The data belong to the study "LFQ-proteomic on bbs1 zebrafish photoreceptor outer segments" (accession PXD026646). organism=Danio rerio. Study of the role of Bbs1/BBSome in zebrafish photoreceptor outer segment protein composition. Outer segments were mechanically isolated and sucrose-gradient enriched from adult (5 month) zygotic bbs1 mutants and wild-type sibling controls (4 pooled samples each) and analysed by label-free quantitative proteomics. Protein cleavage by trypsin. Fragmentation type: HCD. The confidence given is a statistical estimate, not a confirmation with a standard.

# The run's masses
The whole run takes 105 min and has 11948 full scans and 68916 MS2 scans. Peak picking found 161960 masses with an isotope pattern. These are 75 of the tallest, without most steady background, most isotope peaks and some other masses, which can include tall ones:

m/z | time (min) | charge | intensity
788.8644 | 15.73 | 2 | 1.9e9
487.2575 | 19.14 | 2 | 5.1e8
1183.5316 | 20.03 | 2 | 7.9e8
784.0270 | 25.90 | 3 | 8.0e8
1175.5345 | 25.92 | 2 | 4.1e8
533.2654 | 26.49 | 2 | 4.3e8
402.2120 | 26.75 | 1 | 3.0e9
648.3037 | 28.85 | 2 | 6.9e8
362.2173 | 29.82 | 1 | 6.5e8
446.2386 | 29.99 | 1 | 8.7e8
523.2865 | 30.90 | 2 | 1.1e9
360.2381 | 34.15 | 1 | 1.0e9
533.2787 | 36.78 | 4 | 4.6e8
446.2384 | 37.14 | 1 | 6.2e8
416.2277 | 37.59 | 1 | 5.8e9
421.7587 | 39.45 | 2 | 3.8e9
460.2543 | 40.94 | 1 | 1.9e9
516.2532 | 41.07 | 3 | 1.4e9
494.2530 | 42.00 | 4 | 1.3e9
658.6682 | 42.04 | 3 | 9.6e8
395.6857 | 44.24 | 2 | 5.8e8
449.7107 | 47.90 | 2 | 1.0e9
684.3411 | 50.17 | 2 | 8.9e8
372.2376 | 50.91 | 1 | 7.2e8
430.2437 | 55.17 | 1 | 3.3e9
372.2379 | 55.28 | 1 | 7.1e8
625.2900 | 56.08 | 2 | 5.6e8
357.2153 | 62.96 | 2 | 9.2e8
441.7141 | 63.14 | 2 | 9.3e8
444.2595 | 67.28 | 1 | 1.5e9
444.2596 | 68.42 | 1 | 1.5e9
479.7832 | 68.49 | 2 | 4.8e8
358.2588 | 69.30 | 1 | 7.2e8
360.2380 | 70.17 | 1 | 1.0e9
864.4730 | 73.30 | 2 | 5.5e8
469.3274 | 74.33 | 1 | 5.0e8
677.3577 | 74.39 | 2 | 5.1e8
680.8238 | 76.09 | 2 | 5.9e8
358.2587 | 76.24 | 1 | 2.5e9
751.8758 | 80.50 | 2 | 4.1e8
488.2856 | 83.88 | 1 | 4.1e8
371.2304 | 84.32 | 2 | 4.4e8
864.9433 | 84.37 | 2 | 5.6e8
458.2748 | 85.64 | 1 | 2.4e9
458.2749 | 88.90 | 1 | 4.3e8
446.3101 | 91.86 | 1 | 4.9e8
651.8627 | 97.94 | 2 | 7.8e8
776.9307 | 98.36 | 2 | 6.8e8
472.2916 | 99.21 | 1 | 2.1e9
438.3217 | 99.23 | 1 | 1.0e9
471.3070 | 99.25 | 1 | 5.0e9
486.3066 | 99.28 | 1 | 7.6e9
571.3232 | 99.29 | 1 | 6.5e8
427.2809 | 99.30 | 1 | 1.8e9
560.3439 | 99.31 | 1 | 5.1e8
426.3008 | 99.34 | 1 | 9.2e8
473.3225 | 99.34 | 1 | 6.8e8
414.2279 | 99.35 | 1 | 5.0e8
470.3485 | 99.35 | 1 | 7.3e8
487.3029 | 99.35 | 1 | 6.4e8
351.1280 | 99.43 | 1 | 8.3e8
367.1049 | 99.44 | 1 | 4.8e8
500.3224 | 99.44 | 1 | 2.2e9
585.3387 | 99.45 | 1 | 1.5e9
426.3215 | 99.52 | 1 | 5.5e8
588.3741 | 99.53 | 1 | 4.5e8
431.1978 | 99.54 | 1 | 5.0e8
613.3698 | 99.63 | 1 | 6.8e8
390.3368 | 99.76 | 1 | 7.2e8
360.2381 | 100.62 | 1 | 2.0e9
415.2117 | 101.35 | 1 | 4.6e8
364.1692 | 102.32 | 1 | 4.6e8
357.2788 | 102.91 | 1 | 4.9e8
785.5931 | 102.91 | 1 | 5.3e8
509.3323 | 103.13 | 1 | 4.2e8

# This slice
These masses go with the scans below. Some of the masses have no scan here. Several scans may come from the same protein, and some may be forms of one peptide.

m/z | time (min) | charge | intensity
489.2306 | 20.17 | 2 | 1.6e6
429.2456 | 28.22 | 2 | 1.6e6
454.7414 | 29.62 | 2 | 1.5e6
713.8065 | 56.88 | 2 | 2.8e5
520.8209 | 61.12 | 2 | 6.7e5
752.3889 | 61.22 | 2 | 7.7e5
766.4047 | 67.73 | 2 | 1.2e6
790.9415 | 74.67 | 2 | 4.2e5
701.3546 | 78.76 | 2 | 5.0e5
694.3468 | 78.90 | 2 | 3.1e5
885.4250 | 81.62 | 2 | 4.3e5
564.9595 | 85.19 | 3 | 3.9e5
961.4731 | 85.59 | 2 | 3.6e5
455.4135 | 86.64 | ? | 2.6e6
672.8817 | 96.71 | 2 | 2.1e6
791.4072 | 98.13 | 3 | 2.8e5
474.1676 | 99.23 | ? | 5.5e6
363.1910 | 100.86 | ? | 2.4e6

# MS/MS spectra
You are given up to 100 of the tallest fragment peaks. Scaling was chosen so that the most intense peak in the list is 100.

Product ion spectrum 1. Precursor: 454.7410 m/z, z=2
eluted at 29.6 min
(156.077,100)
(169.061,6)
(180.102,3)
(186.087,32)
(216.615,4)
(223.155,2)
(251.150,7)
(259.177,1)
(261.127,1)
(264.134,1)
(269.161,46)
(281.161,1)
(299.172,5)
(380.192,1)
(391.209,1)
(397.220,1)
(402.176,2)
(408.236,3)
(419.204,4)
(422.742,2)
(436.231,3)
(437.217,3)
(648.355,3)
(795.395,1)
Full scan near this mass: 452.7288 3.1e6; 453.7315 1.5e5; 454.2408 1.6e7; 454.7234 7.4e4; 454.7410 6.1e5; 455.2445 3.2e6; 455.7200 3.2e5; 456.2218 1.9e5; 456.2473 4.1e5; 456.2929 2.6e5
Ion assignments: 261.127 b2, 422.742 precursor-CH4SO^2, 648.355 y6, 795.395 y7
First choice: LM[+15.9949]LTEASK
Conf.: 90%
Protein: DnaJ homolog subfamily C member 11 (dnajc11b, H9GYR4)

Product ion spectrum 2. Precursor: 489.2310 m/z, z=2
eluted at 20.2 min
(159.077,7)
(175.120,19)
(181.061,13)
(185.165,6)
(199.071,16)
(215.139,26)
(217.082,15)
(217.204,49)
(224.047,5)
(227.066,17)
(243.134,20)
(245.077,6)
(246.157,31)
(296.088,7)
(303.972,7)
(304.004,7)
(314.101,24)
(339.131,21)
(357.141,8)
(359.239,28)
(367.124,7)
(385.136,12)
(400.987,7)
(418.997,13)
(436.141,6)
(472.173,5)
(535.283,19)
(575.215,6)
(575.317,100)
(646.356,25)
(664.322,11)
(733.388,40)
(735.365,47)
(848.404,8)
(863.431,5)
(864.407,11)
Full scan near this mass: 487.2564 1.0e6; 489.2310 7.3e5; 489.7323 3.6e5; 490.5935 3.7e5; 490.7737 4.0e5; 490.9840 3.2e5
Ion assignments: 159.077 int SA, 175.120 y1, 215.139 int EI-CO, 217.082 a2, 227.066 b2-H2O, 243.134 int EI, 245.077 b2, 246.157 y2, 314.101 b3-H2O, 359.239 y3, 385.136 b4-H2O, 472.173 b5-H2O, 575.317 y5, 646.356 y6, 733.388 y7, 848.404 y8
First choice: EDSASEIAR
Conf.: 99%
Protein: DnaJ homolog subfamily C member 11 (dnajc11b, H9GYR4)

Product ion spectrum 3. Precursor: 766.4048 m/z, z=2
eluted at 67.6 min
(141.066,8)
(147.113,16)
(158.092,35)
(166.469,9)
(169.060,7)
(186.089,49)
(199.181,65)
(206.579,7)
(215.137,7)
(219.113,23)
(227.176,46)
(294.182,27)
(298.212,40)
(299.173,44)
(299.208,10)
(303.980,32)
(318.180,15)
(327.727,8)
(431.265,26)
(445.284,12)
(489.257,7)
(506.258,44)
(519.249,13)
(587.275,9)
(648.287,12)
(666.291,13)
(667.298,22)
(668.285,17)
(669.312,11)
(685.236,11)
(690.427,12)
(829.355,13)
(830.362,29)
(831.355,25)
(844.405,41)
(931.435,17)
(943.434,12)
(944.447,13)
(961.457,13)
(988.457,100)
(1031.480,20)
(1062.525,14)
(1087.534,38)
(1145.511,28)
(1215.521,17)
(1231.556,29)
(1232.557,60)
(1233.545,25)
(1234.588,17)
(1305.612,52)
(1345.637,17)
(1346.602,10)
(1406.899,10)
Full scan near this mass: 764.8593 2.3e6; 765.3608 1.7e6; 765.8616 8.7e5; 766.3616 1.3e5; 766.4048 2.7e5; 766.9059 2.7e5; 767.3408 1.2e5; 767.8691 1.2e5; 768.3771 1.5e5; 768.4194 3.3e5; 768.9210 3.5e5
Ion assignments: 147.113 y1, 199.181 a2, 227.176 b2, 298.212 b3, 318.180 int AFV, 431.265 int IAFV, 445.284 b4, 519.249 y4, 648.287 y5, 844.405 y7, 931.435 y8, 988.457 y9, 1087.534 y10, 1234.588 y11, 1305.612 y12
First choice: IIAFVGSPVEDQEK
Conf.: 99%
Protein: 26S proteasome non-ATPase regulatory subunit 4 (psmd4b, Q561Y1)
Another precursor seems to contribute: NALSNSLYC[+57.0215]PDFK (2+), giving 186.089 b2, 294.182 y2, 299.173 b3, 506.258 y4, 587.275 b6, 666.291 y5, 829.355 y6

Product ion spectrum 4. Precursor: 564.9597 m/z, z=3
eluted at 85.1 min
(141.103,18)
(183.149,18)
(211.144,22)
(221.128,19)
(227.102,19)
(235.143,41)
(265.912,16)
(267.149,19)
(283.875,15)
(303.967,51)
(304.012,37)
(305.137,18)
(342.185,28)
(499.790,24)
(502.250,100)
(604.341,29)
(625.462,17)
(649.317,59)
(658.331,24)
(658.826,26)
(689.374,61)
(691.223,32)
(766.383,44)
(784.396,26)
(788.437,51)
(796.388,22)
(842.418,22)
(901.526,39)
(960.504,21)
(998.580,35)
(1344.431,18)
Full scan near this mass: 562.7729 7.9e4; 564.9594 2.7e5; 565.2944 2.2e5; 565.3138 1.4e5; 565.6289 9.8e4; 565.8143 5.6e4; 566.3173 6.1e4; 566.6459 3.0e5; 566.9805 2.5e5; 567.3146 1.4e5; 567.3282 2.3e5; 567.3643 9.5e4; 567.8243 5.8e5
Ion assignments: 502.250 y4, 649.317 y5, 766.383 b7-H2O, 784.396 b7, 796.388 y6
First choice: VTHPVYSLFFPEEK
Conf.: 90%
Protein: Translocation protein SEC63 homolog (sec63, Q6DGY6)

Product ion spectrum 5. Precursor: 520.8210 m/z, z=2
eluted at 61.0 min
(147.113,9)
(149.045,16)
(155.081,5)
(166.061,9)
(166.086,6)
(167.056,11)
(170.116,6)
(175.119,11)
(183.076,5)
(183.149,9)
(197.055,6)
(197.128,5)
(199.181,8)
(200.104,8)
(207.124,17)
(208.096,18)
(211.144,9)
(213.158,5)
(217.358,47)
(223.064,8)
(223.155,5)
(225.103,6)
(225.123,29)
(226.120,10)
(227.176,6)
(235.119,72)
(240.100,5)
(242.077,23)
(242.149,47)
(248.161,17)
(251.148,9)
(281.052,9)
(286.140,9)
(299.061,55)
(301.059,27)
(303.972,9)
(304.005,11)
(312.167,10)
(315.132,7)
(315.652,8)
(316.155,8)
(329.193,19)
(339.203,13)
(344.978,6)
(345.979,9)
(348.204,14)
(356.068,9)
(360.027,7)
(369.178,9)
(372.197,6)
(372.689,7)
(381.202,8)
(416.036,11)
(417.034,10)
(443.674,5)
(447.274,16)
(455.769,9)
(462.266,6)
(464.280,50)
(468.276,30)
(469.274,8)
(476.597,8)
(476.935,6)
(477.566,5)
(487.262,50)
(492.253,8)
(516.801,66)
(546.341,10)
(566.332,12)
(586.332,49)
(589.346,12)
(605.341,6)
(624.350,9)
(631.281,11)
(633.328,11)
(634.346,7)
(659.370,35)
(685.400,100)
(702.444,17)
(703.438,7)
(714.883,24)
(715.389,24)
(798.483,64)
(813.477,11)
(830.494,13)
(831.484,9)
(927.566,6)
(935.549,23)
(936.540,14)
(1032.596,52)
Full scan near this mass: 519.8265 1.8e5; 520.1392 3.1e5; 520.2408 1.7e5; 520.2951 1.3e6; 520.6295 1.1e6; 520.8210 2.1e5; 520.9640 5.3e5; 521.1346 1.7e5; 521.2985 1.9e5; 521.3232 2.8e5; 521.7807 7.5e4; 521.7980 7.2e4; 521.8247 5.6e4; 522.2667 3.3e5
Ion assignments: 147.113 y1, 183.149 a2, 211.144 b2, 248.161 y2, 339.203 b3, 455.769 y8-NH3^2, 464.280 y8^2, 702.444 y6, 813.477 y7-NH3, 830.494 y7
First choice: LPQIIVETK
Conf.: 99%
Protein: Probable D-lactate dehydrogenase, mitochondrial (ldhd, F1QXM5)

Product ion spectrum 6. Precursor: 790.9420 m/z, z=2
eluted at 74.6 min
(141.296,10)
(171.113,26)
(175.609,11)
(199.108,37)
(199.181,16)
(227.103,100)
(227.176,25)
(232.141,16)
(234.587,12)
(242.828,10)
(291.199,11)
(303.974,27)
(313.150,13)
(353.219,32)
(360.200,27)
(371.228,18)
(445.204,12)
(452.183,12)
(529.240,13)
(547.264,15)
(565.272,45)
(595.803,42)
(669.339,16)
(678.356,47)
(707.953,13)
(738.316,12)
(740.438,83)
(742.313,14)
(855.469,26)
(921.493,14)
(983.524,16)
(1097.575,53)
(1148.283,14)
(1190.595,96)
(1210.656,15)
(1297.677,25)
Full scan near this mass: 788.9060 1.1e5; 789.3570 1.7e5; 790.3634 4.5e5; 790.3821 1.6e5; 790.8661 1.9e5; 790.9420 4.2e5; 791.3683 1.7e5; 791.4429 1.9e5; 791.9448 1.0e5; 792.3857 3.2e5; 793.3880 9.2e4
Ion assignments: 171.113 b2, 232.141 y2, 353.219 b4-H2O, 360.200 y3, 371.228 b4, 740.438 y7, 855.469 y8, 983.524 y9, 1097.575 y10, 1210.656 y11, 1297.677 y12
First choice: AVISINQDPLGIQGR
Conf.: 99%
Protein: Alpha-galactosidase (naga, A0A0R4IJL2)

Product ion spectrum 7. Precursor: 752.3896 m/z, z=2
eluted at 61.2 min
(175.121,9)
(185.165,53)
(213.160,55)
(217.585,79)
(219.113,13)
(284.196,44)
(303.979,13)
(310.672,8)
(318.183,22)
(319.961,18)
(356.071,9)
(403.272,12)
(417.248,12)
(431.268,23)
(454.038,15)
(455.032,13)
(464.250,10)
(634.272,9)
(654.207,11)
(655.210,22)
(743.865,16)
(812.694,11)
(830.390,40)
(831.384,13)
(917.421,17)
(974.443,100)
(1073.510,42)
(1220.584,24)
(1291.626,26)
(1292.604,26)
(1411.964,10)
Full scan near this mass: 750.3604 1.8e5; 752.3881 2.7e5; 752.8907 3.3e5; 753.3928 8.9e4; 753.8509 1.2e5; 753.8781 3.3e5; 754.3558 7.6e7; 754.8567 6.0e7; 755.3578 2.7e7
Ion assignments: 185.165 a2, 213.160 b2, 219.113 int AF, 284.196 b3, 318.183 int VAF, 403.272 a4, 417.248 int VAFV, 431.268 b4, 634.272 y5, 743.865 precursor-NH3^2, 830.390 y7, 917.421 y8, 974.443 y9, 1073.510 y10, 1220.584 y11, 1291.626 y12
First choice: IVAFVGSPVEDNEK
Conf.: 99%
Protein: a variant or close relative of 26S proteasome non-ATPase regulatory subunit 4 (psmd4b, Q561Y1)

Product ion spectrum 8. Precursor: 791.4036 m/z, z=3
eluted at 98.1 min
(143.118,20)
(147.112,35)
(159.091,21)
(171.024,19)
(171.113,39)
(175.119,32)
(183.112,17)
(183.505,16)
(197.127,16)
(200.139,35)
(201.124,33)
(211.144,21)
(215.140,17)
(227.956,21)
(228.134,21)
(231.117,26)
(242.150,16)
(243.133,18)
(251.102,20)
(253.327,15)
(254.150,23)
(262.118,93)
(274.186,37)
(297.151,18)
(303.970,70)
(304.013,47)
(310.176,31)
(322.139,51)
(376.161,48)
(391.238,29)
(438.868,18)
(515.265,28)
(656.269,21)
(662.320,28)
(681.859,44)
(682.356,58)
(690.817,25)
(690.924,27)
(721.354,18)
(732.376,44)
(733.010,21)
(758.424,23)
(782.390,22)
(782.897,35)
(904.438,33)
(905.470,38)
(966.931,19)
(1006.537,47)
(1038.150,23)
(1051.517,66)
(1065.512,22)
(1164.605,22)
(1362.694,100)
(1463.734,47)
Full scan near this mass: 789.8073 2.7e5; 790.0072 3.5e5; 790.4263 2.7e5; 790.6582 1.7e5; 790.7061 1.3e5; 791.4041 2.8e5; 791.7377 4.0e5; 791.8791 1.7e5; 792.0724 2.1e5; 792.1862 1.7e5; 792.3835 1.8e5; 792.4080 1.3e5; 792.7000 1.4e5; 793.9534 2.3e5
Ion assignments: 147.112 y1, 262.118 b2, 322.139 int SYA, 376.161 b3, 515.265 y5, 662.320 y6, 681.859 y12^2, 682.356 y12^2 iso1, 732.376 y13^2, 904.438 y8, 1051.517 y9, 1164.605 y10, 1362.694 y12, 1463.734 y13
First choice: FNNLSYAVTPTLFLEFHGSSK
Conf.: 99%
Protein: Probable D-lactate dehydrogenase, mitochondrial (ldhd, F1QXM5)

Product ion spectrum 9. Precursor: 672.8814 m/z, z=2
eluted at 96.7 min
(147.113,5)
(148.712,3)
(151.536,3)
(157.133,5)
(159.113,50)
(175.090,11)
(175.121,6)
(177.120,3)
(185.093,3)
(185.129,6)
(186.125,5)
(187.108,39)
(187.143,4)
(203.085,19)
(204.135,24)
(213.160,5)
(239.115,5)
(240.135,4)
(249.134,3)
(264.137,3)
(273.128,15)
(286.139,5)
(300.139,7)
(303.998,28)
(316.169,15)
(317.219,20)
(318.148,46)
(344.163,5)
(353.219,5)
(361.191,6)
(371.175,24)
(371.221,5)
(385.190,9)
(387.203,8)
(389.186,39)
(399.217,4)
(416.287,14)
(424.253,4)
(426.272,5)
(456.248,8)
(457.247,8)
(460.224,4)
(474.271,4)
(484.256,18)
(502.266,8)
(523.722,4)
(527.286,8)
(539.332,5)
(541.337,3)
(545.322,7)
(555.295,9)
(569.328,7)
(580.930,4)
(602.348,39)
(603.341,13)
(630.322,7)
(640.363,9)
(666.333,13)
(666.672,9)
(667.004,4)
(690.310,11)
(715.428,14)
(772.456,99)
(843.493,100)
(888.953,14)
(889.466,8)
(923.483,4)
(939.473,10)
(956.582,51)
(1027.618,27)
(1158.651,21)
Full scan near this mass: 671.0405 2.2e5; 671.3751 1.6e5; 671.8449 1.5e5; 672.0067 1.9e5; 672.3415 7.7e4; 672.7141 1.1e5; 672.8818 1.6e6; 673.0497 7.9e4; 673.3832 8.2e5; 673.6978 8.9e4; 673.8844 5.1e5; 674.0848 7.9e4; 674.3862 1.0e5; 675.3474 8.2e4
Ion assignments: 147.113 y1, 157.133 int AL-CO, 159.113 a2, 175.090 int MA-CO, 185.129 int AL, 186.125 y2-H2O, 187.108 b2, 203.085 int MA, 204.135 y2, 213.160 int VL, 286.139 int GEV, 300.139 b3-H2O, 316.169 int MAL, 317.219 y3, 318.148 b3, 361.191 a4, 371.175 b4-H2O, 387.203 int MALA, 389.186 b4, 416.287 y4, 474.271 a5, 484.256 b5-H2O, 502.266 b5, 545.322 y5, 555.295 b6-H2O, 602.348 y6, 630.322 b7, 715.428 y7, 772.456 y8, 843.493 y9, 956.582 y10, 1027.618 y11, 1158.651 y12
First choice: SVMALAGIGEVLGK
Conf.: 99%
Protein: Barrier-to-autointegration factor (banf1, Q6P026)

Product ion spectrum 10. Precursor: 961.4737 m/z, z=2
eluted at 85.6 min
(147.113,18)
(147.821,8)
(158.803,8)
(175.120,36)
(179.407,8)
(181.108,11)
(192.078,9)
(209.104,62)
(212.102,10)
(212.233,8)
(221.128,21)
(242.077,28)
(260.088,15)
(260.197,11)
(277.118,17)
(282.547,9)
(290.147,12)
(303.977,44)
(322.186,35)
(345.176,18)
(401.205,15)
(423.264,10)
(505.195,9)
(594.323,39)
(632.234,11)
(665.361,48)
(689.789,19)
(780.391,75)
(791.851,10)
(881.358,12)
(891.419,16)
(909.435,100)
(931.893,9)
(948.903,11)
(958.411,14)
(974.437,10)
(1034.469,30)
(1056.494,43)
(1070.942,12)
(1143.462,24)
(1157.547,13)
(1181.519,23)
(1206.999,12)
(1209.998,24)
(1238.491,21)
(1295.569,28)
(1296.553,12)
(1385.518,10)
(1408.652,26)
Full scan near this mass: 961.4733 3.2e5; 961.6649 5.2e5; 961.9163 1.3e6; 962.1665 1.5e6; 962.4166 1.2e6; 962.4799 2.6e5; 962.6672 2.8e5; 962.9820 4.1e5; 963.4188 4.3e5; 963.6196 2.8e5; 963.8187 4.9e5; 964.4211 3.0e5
Ion assignments: 147.113 y1, 401.205 b4, 1034.469 y9, 1181.519 y10, 1295.569 y11, 1408.652 y12
First choice: VSVDIINFGEEEVNTEK
Conf.: 90%
Protein: 26S proteasome non-ATPase regulatory subunit 4 (psmd4b, Q561Y1)

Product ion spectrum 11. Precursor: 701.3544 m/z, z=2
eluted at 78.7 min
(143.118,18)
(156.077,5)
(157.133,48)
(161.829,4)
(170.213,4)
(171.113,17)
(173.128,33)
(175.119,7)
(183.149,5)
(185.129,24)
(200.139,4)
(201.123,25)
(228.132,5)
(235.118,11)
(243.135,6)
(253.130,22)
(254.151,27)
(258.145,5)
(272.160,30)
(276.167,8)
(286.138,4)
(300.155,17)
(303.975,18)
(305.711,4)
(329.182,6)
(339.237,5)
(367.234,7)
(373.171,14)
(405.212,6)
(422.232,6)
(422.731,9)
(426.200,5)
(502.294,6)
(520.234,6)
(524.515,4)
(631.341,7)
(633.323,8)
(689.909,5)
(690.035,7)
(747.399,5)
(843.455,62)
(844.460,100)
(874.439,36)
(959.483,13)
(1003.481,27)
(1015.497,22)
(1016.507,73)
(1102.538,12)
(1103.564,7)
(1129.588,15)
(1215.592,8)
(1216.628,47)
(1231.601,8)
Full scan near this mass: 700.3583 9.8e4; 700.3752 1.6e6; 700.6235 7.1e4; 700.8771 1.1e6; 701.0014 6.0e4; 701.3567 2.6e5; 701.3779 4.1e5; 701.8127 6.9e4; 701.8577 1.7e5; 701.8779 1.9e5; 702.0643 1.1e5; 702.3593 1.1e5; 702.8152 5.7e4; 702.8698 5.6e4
Ion assignments: 143.118 a2, 171.113 b2, 175.119 y1, 272.160 a3, 286.138 int VEG, 300.155 b3, 502.294 y4, 631.341 y5, 874.439 y7, 1003.481 y8, 1102.538 y9, 1231.601 y10
First choice: GLEVEGWEVVER
Conf.: 99%
Protein: DnaJ homolog subfamily C member 11 (dnajc11b, H9GYR4)
Another precursor seems to contribute: AISIGDPLLDETR (2+), giving 185.129 b2, 276.167 y2, 405.212 y3, 520.234 y4, 633.323 y5, 843.455 y7

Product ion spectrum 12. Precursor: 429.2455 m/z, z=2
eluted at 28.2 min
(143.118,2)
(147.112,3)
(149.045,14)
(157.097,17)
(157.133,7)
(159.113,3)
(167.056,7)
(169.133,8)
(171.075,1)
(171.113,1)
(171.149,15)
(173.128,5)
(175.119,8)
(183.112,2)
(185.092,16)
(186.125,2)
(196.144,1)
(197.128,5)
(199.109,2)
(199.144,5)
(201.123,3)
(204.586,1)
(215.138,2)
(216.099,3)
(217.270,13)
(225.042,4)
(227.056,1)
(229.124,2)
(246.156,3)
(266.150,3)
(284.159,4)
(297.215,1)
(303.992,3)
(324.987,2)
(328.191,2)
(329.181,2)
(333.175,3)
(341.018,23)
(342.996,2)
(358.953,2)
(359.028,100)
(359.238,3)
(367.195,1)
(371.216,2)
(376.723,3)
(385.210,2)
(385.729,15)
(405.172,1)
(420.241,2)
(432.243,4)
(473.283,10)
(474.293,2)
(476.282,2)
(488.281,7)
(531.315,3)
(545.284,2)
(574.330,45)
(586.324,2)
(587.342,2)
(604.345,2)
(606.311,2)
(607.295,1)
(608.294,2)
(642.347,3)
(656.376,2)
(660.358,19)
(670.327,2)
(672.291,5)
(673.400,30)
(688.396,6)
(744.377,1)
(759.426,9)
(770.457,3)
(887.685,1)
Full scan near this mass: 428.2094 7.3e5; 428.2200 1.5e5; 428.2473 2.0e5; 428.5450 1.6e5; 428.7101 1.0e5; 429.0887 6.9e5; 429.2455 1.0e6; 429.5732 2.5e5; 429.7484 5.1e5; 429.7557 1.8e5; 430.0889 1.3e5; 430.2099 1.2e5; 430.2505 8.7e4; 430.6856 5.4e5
Ion assignments: 157.097 a2, 175.119 y1, 185.092 b2, 246.156 y2, 266.150 b3-H2O, 284.159 b3, 329.181 int TNI, 359.238 y3, 367.195 b4-H2O, 376.723 y7-H2O^2, 385.210 b4, 385.729 y7^2, 420.241 precursor-H2O^2, 473.283 y4, 574.330 y5, 656.376 y6-NH3, 673.400 y6, 770.457 y7
First choice: SPVTNIAR
Conf.: 99%
Protein: AP-2 complex subunit mu-B (ap2m1b, Q7ZW98) (or a close relative)

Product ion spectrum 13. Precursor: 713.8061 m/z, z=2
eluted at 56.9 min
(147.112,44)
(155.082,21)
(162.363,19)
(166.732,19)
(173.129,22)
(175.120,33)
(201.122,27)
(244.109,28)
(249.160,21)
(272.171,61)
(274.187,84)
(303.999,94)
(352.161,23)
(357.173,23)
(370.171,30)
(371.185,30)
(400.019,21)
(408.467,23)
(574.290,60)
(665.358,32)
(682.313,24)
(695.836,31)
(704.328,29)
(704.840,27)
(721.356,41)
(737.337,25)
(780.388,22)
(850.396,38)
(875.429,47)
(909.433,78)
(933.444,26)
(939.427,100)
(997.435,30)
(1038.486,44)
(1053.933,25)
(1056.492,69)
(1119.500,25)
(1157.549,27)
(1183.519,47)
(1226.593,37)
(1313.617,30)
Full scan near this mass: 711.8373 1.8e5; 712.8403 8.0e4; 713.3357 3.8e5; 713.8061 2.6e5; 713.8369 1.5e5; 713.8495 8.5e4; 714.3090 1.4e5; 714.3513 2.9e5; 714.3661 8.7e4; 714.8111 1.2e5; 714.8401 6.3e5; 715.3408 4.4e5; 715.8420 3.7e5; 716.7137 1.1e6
Ion assignments: 175.120 y1, 244.109 b2, 274.187 y2, 574.290 y6, 704.328 y7-NH3, 721.356 y7, 850.396 y8, 933.444 y9-CH4SO, 997.435 y9, 1119.500 y11-CH4SO, 1183.519 y11
First choice: GWGEM[+15.9949]EFGAGDVR
Conf.: 99%
Protein: DnaJ homolog subfamily C member 11 (dnajc11b, H9GYR4)

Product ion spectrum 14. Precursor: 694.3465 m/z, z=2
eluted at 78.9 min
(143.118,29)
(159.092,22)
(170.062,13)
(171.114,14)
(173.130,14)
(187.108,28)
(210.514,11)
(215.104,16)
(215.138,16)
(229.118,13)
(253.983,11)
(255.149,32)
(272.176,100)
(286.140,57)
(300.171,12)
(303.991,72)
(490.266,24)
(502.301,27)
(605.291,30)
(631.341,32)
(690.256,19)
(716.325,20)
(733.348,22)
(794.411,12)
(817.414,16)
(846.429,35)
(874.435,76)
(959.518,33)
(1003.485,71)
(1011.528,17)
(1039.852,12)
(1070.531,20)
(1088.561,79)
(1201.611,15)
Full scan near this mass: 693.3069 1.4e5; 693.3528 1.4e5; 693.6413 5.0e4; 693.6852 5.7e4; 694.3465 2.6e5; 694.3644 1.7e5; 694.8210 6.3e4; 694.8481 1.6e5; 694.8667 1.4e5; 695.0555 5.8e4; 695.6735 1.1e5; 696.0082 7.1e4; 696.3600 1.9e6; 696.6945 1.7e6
Ion assignments: 143.118 a2, 159.092 immonium W, 171.114 b2, 286.140 b3, 502.301 y4, 631.341 y5, 817.414 y6, 874.435 y7, 1003.485 y8
First choice: GLDVEGWEVVER
Conf.: 99%
Protein: a variant or close relative of DnaJ homolog subfamily C member 11 (dnajc11b, H9GYR4)

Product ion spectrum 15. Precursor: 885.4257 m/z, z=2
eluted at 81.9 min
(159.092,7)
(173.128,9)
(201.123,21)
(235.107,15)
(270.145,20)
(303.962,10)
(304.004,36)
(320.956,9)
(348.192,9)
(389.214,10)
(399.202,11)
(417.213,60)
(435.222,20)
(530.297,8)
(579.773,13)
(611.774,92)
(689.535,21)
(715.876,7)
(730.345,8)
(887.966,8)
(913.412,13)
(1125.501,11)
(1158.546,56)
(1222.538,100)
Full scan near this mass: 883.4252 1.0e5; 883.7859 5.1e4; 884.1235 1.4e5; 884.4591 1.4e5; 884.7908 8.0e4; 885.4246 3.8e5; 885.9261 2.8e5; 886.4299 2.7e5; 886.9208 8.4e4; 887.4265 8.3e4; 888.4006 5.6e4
Ion assignments: 173.128 a2, 201.123 b2, 235.107 int SF, 270.145 b3-H2O, 348.192 int ISF, 417.213 b4-H2O, 435.222 b4, 530.297 b5-H2O, 579.773 y10-CH4SO^2, 611.774 y10^2, 913.412 y7, 1125.501 y9, 1158.546 y10-CH4SO, 1222.538 y10
First choice: SISFIPPDGEYELM[+15.9949]R
Conf.: 90%
Protein: AP-2 complex subunit mu-B (ap2m1b, Q7ZW98) (or a close relative)

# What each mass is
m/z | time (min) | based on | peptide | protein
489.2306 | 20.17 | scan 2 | EDSASEIAR | dnajc11b
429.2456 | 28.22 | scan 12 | SPVTNIAR | ap2m1b (or a close relative)
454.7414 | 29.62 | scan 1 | LM[+15.9949]LTEASK | dnajc11b
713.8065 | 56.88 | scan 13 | GWGEM[+15.9949]EFGAGDVR | dnajc11b
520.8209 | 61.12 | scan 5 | LPQIIVETK | ldhd
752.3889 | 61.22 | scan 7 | IVAFVGSPVEDNEK | a variant or close relative of psmd4b
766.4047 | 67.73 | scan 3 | IIAFVGSPVEDQEK | psmd4b
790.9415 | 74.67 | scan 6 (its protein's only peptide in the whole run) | AVISINQDPLGIQGR | naga (rests on one peptide)
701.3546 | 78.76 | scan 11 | GLEVEGWEVVER | dnajc11b
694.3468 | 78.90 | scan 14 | GLDVEGWEVVER | a variant or close relative of dnajc11b
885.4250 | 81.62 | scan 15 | SISFIPPDGEYELM[+15.9949]R | ap2m1b (or a close relative)
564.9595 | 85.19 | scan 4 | VTHPVYSLFFPEEK | sec63
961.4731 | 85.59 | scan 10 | VSVDIINFGEEEVNTEK | psmd4b
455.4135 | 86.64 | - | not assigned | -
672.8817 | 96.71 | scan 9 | SVMALAGIGEVLGK | banf1
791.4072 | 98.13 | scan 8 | FNNLSYAVTPTLFLEFHGSSK | ldhd
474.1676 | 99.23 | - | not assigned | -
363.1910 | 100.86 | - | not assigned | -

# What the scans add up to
- Scans 1, 2, 11, 13 and 14: 5 peptides of DnaJ homolog subfamily C member 11 (dnajc11b, H9GYR4) or of its close relatives.
- Scans 3, 7 and 10: 3 peptides of 26S proteasome non-ATPase regulatory subunit 4 (psmd4b, Q561Y1) or of its close relatives.
- Scans 5 and 8: 2 peptides of Probable D-lactate dehydrogenase, mitochondrial (ldhd, F1QXM5). These scans cover residues 294-314 and 379-387 of its 497 residues.
- Scans 12 and 15: 2 peptides of AP-2 complex subunit mu-B (ap2m1b, Q7ZW98). These scans cover residues 45-52 and 263-277 of its 436 residues. Each could also come from a close relative.